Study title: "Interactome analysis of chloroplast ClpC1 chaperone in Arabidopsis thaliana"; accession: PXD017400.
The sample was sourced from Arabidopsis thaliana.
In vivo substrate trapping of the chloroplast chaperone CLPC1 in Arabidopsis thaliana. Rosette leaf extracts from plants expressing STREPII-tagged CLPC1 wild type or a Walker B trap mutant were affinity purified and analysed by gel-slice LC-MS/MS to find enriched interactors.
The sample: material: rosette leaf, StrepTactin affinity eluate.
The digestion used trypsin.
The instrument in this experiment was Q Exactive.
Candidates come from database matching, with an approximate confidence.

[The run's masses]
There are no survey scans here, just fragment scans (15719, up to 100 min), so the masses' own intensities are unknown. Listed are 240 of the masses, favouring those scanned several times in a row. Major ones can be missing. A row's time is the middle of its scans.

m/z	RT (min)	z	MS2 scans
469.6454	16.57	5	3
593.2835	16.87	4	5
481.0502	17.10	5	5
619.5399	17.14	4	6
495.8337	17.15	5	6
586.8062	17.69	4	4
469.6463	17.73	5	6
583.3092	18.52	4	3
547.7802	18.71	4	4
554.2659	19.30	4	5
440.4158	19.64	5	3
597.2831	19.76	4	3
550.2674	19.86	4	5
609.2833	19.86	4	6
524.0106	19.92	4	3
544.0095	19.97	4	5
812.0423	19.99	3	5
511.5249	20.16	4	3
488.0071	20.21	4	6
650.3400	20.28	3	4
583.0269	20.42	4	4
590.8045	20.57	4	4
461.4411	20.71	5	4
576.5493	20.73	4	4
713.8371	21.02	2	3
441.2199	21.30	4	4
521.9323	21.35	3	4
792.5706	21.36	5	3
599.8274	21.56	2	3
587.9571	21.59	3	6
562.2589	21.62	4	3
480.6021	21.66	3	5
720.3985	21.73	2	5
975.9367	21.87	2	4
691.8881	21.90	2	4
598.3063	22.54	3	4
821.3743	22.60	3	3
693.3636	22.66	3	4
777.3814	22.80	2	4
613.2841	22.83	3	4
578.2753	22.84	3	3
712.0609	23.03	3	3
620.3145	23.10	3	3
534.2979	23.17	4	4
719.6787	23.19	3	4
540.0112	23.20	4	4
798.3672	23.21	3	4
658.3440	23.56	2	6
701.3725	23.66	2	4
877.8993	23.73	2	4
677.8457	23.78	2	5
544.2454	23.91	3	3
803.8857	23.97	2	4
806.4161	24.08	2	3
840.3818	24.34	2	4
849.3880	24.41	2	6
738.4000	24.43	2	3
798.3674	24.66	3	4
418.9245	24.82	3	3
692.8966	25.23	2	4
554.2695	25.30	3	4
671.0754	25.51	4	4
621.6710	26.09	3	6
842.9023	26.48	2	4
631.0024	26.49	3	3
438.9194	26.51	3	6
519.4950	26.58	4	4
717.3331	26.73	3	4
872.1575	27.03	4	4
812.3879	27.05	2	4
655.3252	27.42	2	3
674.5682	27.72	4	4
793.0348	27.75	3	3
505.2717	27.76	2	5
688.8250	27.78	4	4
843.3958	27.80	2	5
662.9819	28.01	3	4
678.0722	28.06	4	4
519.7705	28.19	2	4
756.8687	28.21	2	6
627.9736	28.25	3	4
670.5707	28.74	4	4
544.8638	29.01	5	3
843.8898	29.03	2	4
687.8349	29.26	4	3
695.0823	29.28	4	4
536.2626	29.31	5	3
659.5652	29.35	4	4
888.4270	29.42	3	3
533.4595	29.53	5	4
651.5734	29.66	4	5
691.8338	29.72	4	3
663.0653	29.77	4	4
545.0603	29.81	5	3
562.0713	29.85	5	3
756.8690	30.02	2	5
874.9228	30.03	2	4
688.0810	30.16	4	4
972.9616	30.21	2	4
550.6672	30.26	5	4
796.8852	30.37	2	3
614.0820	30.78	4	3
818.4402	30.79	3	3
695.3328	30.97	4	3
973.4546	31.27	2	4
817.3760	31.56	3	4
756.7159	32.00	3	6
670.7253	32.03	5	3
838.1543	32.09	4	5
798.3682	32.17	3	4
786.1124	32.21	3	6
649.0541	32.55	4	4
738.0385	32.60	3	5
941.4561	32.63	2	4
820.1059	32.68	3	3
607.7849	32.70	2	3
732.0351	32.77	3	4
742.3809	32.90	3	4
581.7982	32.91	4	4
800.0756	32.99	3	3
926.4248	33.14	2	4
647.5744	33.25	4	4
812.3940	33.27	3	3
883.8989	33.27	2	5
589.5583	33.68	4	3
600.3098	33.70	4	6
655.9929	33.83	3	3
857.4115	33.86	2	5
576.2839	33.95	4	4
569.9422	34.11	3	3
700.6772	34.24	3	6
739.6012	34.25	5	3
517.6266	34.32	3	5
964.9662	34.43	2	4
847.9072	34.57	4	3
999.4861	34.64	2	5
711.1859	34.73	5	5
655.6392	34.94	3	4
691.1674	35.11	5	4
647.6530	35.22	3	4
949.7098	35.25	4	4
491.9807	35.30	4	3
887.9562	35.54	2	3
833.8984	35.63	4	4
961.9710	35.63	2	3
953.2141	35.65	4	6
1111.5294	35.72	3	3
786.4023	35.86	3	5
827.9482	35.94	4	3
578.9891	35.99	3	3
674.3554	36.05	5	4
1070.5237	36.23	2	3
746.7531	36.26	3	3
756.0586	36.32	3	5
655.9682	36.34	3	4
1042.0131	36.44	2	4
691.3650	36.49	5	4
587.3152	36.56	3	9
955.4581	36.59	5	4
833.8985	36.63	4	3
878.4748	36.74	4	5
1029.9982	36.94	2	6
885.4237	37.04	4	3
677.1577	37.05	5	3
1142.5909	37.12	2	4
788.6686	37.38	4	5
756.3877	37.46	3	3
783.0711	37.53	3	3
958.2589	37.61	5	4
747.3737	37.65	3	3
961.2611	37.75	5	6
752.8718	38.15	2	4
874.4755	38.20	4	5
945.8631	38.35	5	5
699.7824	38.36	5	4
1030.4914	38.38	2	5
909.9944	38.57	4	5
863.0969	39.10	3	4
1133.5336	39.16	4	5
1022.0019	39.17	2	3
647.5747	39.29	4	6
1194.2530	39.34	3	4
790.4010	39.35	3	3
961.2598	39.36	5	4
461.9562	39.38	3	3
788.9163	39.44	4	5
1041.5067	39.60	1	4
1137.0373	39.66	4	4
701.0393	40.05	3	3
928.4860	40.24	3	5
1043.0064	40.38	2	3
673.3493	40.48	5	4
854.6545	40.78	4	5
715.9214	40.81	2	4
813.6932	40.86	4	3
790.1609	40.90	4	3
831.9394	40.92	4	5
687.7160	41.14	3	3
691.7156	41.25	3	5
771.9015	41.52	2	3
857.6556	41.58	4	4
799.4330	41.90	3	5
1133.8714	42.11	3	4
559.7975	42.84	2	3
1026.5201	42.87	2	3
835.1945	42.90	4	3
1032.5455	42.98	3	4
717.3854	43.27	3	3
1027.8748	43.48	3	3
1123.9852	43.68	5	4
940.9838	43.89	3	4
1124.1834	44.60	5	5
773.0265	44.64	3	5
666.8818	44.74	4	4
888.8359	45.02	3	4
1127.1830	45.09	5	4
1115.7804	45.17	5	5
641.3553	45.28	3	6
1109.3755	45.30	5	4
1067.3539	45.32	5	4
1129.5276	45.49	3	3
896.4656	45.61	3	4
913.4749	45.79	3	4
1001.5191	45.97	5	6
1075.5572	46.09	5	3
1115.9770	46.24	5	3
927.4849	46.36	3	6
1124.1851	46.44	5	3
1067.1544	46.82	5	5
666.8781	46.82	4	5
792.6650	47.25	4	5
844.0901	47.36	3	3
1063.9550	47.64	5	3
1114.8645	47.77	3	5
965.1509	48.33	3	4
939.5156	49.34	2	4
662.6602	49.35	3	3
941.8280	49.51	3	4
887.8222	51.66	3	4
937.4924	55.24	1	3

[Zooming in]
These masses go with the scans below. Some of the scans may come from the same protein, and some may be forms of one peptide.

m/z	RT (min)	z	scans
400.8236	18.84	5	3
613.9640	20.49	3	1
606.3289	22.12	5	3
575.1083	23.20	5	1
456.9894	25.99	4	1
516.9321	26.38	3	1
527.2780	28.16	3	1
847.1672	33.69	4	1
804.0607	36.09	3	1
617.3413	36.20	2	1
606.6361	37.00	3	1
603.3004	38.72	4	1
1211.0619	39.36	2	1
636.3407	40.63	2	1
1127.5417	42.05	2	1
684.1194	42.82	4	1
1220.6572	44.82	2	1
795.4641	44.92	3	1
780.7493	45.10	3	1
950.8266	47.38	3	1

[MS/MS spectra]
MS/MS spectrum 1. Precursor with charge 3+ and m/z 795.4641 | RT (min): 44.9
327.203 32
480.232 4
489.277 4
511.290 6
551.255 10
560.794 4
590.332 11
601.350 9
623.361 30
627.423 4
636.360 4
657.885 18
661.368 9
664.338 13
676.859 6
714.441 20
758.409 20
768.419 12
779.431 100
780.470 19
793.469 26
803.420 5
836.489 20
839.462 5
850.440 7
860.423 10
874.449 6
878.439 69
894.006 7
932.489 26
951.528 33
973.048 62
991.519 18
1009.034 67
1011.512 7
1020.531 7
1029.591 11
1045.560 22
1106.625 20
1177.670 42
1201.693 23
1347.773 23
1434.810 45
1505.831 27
Interpretation: VQVIPGITAASGIAAELGIPLTHR, 90%
From: S-adenosyl-L-methionine-dependent uroporphyrinogen III methyltransferase, chloroplastic (UPM1, Q42606)
Peak assignments: 623.361 y5, 793.469 y7, 1106.625 y10, 1177.670 y11, 1347.773 y13, 1434.810 y14, 1505.831 y15, 839.462 y17²⁺, 973.048 y20²⁺, 1029.591 y21²⁺, 327.203 b3, 511.290 internal PGITAA

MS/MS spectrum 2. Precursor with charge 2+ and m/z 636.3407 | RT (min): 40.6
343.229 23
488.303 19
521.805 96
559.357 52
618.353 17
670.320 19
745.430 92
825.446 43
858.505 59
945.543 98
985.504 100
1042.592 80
Interpretation: GGDPSLWADLLK, 90%
From: Vacuolar protein-sorting-associated protein 11 homolog (VPS11, Q9SJ40)
Peak assignments: 488.303 y4, 745.430 y6, 858.505 y7, 945.543 y8, 1042.592 y9, 521.805 y9²⁺, 670.320 internal PSLWAD

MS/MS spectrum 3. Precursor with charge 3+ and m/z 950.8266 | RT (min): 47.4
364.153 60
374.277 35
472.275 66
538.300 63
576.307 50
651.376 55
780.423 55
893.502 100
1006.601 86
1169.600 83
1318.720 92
Interpretation: YAEIVQDSPAQAEINNTLLELYLSR, 90%
From: Vacuolar protein-sorting-associated protein 11 homolog (VPS11, Q9SJ40)
Peak assignments: 538.300 y4, 651.376 y5, 780.423 y6, 893.502 y7, 1006.601 y8, 364.153 b3, 576.307 b5, 1318.720 y11-NH3

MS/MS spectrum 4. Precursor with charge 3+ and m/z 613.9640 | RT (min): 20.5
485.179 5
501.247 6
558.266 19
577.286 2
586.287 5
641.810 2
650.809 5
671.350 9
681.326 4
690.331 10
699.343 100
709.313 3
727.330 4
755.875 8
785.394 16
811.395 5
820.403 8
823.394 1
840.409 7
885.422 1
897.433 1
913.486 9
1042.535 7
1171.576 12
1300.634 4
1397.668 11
Interpretation: AEEIPEEEKNIGPNDR, 99%
From: Ubiquitin C-terminal hydrolase 12 (UBP12, Q9FPT1) (or a close relative)
Peak assignments: 501.247 y4, 558.266 y5, 671.350 y6, 785.394 y7, 913.486 y8, 1042.535 y9, 1171.576 y10, 586.287 y10²⁺, 1300.634 y11, 650.809 y11²⁺, 1397.668 y12, 699.343 y12²⁺, 755.875 y13²⁺, 820.403 y14²⁺, 641.810 b11²⁺, 577.286 y10-H2O²⁺, 690.331 y12-H2O²⁺, 811.395 y14-H2O²⁺, 727.330 internal PEEEKN

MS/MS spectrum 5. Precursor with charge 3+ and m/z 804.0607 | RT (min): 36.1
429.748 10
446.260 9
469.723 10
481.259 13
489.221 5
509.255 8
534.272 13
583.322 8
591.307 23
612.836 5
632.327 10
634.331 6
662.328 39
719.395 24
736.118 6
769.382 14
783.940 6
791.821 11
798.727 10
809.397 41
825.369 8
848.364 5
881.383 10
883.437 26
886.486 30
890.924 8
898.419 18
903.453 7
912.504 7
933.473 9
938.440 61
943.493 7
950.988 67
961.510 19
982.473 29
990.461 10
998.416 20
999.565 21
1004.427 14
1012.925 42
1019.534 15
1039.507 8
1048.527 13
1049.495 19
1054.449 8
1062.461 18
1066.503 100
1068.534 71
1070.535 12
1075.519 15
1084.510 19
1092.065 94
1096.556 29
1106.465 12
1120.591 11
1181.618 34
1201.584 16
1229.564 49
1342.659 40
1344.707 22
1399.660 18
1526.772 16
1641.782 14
Interpretation: RDVYGAFEQYLGLEHADTTPK, 99%
From: Ubiquitin C-terminal hydrolase 12 (UBP12, Q9FPT1)
Peak assignments: 446.260 y4, 632.327 y6, 769.382 y7, 898.419 y8, 1068.534 y10, 1181.618 y11, 591.307 y11²⁺, 534.272 b4, 662.328 b6, 809.397 b7, 938.440 b8, 469.723 b8²⁺, 1066.503 b9, 1229.564 b10, 1342.659 b11, 1399.660 b12, 1641.782 b14, 881.383 y8-NH3, 634.331 a6

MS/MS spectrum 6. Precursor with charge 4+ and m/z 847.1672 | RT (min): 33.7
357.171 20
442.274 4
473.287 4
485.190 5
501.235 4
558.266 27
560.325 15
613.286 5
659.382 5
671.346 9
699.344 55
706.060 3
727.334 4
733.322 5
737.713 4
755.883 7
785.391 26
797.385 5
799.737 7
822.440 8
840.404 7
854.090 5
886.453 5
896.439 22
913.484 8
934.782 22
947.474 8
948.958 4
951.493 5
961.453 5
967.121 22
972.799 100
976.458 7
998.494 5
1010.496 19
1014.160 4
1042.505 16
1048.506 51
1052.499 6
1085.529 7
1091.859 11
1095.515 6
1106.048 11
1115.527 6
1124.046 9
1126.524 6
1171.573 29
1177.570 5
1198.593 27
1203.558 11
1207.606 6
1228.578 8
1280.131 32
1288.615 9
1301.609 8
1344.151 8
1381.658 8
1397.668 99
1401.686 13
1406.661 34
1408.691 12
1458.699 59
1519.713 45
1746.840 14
Compared with scan 4, this peptide measures about 1545.77 Da heavier. The peaks in common include that scan's y4, y5, y6, y7, y8, y10, y12 and y13²⁺.
Interpretation: IENINDQYWTLRAEEIPEEEKNIGPNDR, 99%
From: Ubiquitin C-terminal hydrolase 12 (UBP12, Q9FPT1) (or a close relative)
Peak assignments: 501.235 y4, 558.266 y5, 671.346 y6, 785.391 y7, 913.484 y8, 1171.573 y10, 1397.668 y12, 755.883 y13²⁺, 998.494 y17²⁺, 1198.593 y20²⁺, 1280.131 y21²⁺, 1344.151 y22²⁺, 896.439 y22³⁺, 1401.686 y23²⁺, 934.782 y23³⁺, 1458.699 y24²⁺, 972.799 y24³⁺, 1010.496 y25³⁺, 1048.506 y26³⁺, 357.171 b3, 699.344 b6, 1746.840 b14, 1228.578 b20-NH3²⁺, 485.190 internal PEEE, 613.286 internal PEEEK

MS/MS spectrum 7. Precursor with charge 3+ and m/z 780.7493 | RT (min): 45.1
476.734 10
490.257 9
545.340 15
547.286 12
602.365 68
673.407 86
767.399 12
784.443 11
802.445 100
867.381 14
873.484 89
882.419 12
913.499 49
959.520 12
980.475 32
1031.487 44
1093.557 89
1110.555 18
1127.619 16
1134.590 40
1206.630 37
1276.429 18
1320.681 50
Interpretation: TQEEIHELLLNFAEAGATVVR, 99%
From: S-adenosyl-L-methionine-dependent uroporphyrinogen III methyltransferase, chloroplastic (UPM1, Q42606)
Peak assignments: 545.340 y5, 602.365 y6, 673.407 y7, 802.445 y8, 873.484 y9, 1134.590 y11, 867.381 b7, 980.475 b8, 1093.557 b9, 547.286 b9²⁺, 1206.630 b10, 1320.681 b11, 784.443 y8-H2O

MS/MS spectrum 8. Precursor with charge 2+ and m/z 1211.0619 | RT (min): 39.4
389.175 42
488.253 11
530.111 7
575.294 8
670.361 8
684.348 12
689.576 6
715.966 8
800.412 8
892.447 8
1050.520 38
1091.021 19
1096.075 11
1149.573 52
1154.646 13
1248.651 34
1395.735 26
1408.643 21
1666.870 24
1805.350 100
Interpretation: no confident match

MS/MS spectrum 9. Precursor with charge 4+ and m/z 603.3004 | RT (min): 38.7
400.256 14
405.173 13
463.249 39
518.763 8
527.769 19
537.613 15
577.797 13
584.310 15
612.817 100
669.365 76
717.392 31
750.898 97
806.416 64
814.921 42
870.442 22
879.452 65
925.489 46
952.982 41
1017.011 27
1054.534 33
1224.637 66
Interpretation: DVYGAFEQYLGLEHADTTPKR, 99%
From: Ubiquitin C-terminal hydrolase 12 (UBP12, Q9FPT1)
Peak assignments: 717.392 y6, 925.489 y8, 463.249 y8²⁺, 1054.534 y9, 527.769 y9²⁺, 584.310 y10²⁺, 1224.637 y11, 612.817 y11²⁺, 669.365 y12²⁺, 750.898 y13²⁺, 814.921 y14²⁺, 879.452 y15²⁺, 952.982 y16²⁺, 1017.011 y18²⁺, 518.763 y9-H2O²⁺, 806.416 y14-NH3²⁺, 870.442 y15-H2O²⁺

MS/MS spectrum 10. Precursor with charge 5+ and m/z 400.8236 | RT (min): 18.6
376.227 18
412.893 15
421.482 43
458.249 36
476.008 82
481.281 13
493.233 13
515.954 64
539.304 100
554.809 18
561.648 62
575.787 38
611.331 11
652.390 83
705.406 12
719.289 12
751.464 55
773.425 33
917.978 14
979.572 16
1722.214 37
Interpretation: VAFHHATKEEVVIHNIR, 99%
From: Ubiquitin C-terminal hydrolase 12 (UBP12, Q9FPT1)
Peak assignments: 539.304 y4, 652.390 y5, 751.464 y6, 376.227 y6²⁺, 979.572 y8, 554.809 y9²⁺, 773.425 y13²⁺, 515.954 y13³⁺, 561.648 y14³⁺, 575.787 b10²⁺, 481.281 y8-H2O²⁺, 493.233 internal AFHH

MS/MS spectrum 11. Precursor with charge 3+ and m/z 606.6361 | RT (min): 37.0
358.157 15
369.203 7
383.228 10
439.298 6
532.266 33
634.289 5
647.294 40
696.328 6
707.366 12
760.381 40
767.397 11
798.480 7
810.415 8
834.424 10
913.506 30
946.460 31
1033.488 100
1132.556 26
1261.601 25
Interpretation: TNLVEEVSWLDYGHR, 99%
From: RIC1 C-terminal alpha solenoid region domain-containing protein (C24_LOCUS16402, A0A5S9XMS9)
Peak assignments: 369.203 y3, 532.266 y4, 647.294 y5, 760.381 y6, 946.460 y7, 1033.488 y8, 1132.556 y9, 1261.601 y10, 767.397 b7-H2O

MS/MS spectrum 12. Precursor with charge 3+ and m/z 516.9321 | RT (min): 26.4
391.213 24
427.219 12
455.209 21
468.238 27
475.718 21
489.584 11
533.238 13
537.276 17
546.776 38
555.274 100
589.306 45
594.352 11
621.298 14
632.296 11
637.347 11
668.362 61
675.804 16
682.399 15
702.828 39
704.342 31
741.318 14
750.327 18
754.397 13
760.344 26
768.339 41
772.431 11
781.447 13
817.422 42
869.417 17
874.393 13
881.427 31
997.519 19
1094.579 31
Interpretation: M(ox)GLHPSEIISGYTK, 90%
From: T-complex protein 1 subunit theta (CCT8, Q94K05)
Peak assignments: 468.238 y4, 555.274 y5, 668.362 y6, 781.447 y7, 997.519 y9, 1094.579 y10, 455.209 b4, 768.339 b7, 881.427 b8, 537.276 y5-H2O, 391.213 b4-CH4SO, 704.342 b7-CH4SO, 750.327 b7-H2O, 817.422 b8-CH4SO, 427.219 internal PSEI

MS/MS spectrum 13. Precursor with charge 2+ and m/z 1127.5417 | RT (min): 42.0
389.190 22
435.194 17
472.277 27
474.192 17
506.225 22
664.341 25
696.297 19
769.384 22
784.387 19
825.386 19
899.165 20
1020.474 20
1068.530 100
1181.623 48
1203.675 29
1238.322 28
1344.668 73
Compared with scan 5, the neutral mass is about 156.09 Da lighter. Recurring here: that scan's y7, y10 and y11. Shifted by that mass: that scan's b6 to 506.225 (b5 here).
Interpretation: DVYGAFEQYLGLEHADTTPK, 90%
From: Ubiquitin C-terminal hydrolase 12 (UBP12, Q9FPT1)
Peak assignments: 769.384 y7, 1068.530 y10, 1181.623 y11, 1344.668 y12, 1020.474 y18²⁺, 435.194 b4, 506.225 b5, 664.341 y12-NH3²⁺

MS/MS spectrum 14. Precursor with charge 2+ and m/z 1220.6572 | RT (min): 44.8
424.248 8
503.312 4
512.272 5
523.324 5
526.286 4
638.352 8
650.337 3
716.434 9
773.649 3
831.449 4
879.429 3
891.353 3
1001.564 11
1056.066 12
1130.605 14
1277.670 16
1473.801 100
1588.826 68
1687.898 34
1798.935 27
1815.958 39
Interpretation: SEIPVVQVDPVFEGLDGGVGSLVK, 99%
From: 5'-adenylylsulfate reductase 1, chloroplastic (APR1, P92979) (or a close relative)
Peak assignments: 503.312 y5, 716.434 y8, 831.449 y9, 1001.564 y11, 1130.605 y12, 1277.670 y13, 1473.801 y15, 1588.826 y16, 1687.898 y17, 1815.958 y18, 1056.066 y21²⁺, 526.286 b5, 1798.935 y18-NH3, 523.324 internal PVVQV, 638.352 internal PVVQVD

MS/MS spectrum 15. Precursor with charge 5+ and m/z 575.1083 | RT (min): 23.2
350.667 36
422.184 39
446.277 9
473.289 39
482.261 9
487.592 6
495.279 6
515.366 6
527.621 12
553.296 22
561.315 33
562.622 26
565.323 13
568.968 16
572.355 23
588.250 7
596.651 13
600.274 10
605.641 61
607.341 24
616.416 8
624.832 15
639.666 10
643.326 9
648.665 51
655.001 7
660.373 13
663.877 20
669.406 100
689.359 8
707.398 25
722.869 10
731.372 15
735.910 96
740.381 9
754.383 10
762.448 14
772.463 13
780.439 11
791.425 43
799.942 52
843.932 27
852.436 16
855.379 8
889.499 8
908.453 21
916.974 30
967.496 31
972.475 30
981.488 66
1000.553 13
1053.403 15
Interpretation: QNHTYRPNRPLTPQEELQPVGQIR, 90%
From: Ubiquitin C-terminal hydrolase 12 (UBP12, Q9FPT1)
Peak assignments: 473.289 y4, 572.355 y5, 669.406 y6, 689.359 b11²⁺, 852.436 b14²⁺, 916.974 b15²⁺, 981.488 b16²⁺, 780.439 y7-NH3, 731.372 b12-NH3²⁺, 843.932 b14-NH3²⁺, 908.453 b15-NH3²⁺, 972.475 b16-H2O²⁺

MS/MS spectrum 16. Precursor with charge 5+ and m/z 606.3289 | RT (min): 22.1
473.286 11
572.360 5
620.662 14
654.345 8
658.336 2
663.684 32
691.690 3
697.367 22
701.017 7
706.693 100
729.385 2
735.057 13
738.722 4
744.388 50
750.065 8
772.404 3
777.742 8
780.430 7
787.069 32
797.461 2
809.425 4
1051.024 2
Interpretation: RQNHTYRPNRPLTPQEELQPVGQIR, 90%
From: Ubiquitin C-terminal hydrolase 12 (UBP12, Q9FPT1)
Peak assignments: 473.286 y4, 572.360 y5, 797.461 y7, 697.367 y12²⁺, 620.662 b15³⁺, 663.684 b16³⁺, 706.693 b17³⁺, 744.388 b18³⁺, 787.069 b19³⁺, 780.430 y7-NH3, 809.425 b13-NH3²⁺, 1051.024 b17-NH3²⁺

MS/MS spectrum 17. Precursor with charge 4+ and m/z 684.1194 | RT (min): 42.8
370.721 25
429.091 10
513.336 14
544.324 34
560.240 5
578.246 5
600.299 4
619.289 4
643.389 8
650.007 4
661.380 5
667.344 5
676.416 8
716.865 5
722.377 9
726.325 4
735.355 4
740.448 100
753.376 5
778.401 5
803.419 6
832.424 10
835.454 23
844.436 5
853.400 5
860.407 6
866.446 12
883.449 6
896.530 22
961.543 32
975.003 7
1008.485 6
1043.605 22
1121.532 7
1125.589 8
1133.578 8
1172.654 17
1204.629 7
Interpretation: QTPFQQFKEEVAKEFGVPVQLQR, 90%
From: Ubiquitin C-terminal hydrolase 12 (UBP12, Q9FPT1) (or a close relative)
Peak assignments: 544.324 y4, 643.389 y5, 740.448 y6, 370.721 y6²⁺, 896.530 y8, 1043.605 y9, 1172.654 y10, 835.454 y21³⁺, 860.407 b7-NH3

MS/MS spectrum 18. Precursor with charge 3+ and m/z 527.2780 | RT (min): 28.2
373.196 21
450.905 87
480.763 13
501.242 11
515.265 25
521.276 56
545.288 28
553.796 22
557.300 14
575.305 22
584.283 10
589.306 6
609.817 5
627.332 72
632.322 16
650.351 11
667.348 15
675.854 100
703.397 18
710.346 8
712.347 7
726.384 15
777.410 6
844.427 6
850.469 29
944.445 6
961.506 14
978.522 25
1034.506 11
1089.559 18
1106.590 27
Interpretation: QTPFQQFKEEVAK, 99%
From: Ubiquitin C-terminal hydrolase 12 (UBP12, Q9FPT1) (or a close relative)
Peak assignments: 575.305 y5, 703.397 y6, 850.469 y7, 978.522 y8, 1106.590 y9, 553.796 y9²⁺, 627.332 y10²⁺, 675.854 y11²⁺, 450.905 y11³⁺, 726.384 y12²⁺, 557.300 y5-H2O, 961.506 y8-NH3, 480.763 y8-H2O²⁺, 1089.559 y9-NH3, 545.288 y9-NH3²⁺, 667.348 y11-NH3²⁺, 584.283 b5-H2O, 712.347 b6-H2O, 521.276 parent-H2O³⁺

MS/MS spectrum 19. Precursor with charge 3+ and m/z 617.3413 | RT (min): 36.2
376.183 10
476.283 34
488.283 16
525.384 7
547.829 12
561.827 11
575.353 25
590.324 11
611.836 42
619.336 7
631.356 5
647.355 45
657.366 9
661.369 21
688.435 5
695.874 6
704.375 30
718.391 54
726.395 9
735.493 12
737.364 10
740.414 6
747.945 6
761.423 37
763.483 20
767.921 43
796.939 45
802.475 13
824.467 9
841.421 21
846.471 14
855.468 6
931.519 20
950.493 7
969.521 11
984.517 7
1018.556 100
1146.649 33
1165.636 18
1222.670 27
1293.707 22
Interpretation: SAVADIFKSENLVTLSR, 99%
From: 5'-adenylylsulfate reductase 1, chloroplastic (APR1, P92979)
Peak assignments: 476.283 y4, 575.353 y5, 688.435 y6, 802.475 y7, 931.519 y8, 1018.556 y9, 1146.649 y10, 1293.707 y11, 647.355 y11²⁺, 761.423 y13²⁺, 796.939 y14²⁺, 846.471 y15²⁺, 704.375 b7

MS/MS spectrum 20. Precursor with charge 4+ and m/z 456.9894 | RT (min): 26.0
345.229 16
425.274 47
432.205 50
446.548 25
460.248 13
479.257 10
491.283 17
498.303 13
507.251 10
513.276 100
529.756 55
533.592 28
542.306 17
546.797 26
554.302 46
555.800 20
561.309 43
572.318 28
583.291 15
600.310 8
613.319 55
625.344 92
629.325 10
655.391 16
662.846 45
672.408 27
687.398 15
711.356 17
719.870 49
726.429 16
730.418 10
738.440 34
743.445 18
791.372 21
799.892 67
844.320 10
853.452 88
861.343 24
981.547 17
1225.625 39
Interpretation: IIC(cam)NVDEKDIAEHLR, 99%
From: Ubiquitin C-terminal hydrolase 12 (UBP12, Q9FPT1) (or a close relative)
Peak assignments: 554.302 y4, 625.344 y5, 853.452 y7, 981.547 y8, 491.283 y8²⁺, 555.800 y9²⁺, 1225.625 y10, 613.319 y10²⁺, 662.846 y11²⁺, 719.870 y12²⁺, 799.892 y13²⁺, 533.592 y13³⁺, 600.310 b5, 546.797 y9-H2O²⁺, 711.356 y12-NH3²⁺, 791.372 y13-NH3²⁺, 583.291 b5-NH3

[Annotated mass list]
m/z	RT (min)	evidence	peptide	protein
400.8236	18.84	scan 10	VAFHHATKEEVVIHNIR	UBP12
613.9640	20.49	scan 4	AEEIPEEEKNIGPNDR	UBP12 (or a close relative)
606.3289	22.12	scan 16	RQNHTYRPNRPLTPQEELQPVGQIR	UBP12
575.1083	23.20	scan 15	QNHTYRPNRPLTPQEELQPVGQIR	UBP12
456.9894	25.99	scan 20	IIC(cam)NVDEKDIAEHLR	UBP12 (or a close relative)
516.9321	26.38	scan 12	M(ox)GLHPSEIISGYTK	CCT8
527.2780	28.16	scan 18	QTPFQQFKEEVAK	UBP12 (or a close relative)
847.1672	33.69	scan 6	IENINDQYWTLRAEEIPEEEKNIGPNDR	UBP12 (or a close relative)
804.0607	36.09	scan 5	RDVYGAFEQYLGLEHADTTPK	UBP12
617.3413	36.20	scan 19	SAVADIFKSENLVTLSR	APR1
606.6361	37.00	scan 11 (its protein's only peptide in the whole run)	TNLVEEVSWLDYGHR	RIC1 C-terminal alpha solenoid region domain-containing protein (A0A5S9XMS9) (rests on one peptide)
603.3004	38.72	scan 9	DVYGAFEQYLGLEHADTTPKR	UBP12
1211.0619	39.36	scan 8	unassigned	-
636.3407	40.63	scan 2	GGDPSLWADLLK	VPS11
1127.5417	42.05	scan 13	DVYGAFEQYLGLEHADTTPK	UBP12
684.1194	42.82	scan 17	QTPFQQFKEEVAKEFGVPVQLQR	UBP12 (or a close relative)
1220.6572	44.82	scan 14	SEIPVVQVDPVFEGLDGGVGSLVK	APR1 (or a close relative)
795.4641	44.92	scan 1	VQVIPGITAASGIAAELGIPLTHR	UPM1
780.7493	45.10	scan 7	TQEEIHELLLNFAEAGATVVR	UPM1
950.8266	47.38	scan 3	YAEIVQDSPAQAEINNTLLELYLSR	VPS11

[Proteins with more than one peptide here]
- Scans 1 and 7: 2 peptides of S-adenosyl-L-methionine-dependent uroporphyrinogen III methyltransferase, chloroplastic (UPM1, Q42606). These scans cover residues 177-197 and 223-246 of its 369 residues.
- Scans 2 and 3: 2 peptides of Vacuolar protein-sorting-associated protein 11 homolog (VPS11, Q9SJ40). These scans cover residues 581-605 and 734-745 of its 932 residues.
- Scans 4, 5, 6, 9, 10, 13, 15, 16, 17, 18 and 20: 11 peptides of Ubiquitin C-terminal hydrolase 12 (UBP12, Q9FPT1). These scans cover residues 530-544, 604-626, 633-657, 905-921, 968-995 and 1076-1097 of its 1116 residues. 5 of the peptides could also come from a close relative.
- Scans 14 and 19: 2 peptides of 5'-adenylylsulfate reductase 1, chloroplastic (APR1, P92979). These scans cover residues 235-258 and 344-360 of its 465 residues. 1 of the peptides could also come from a close relative.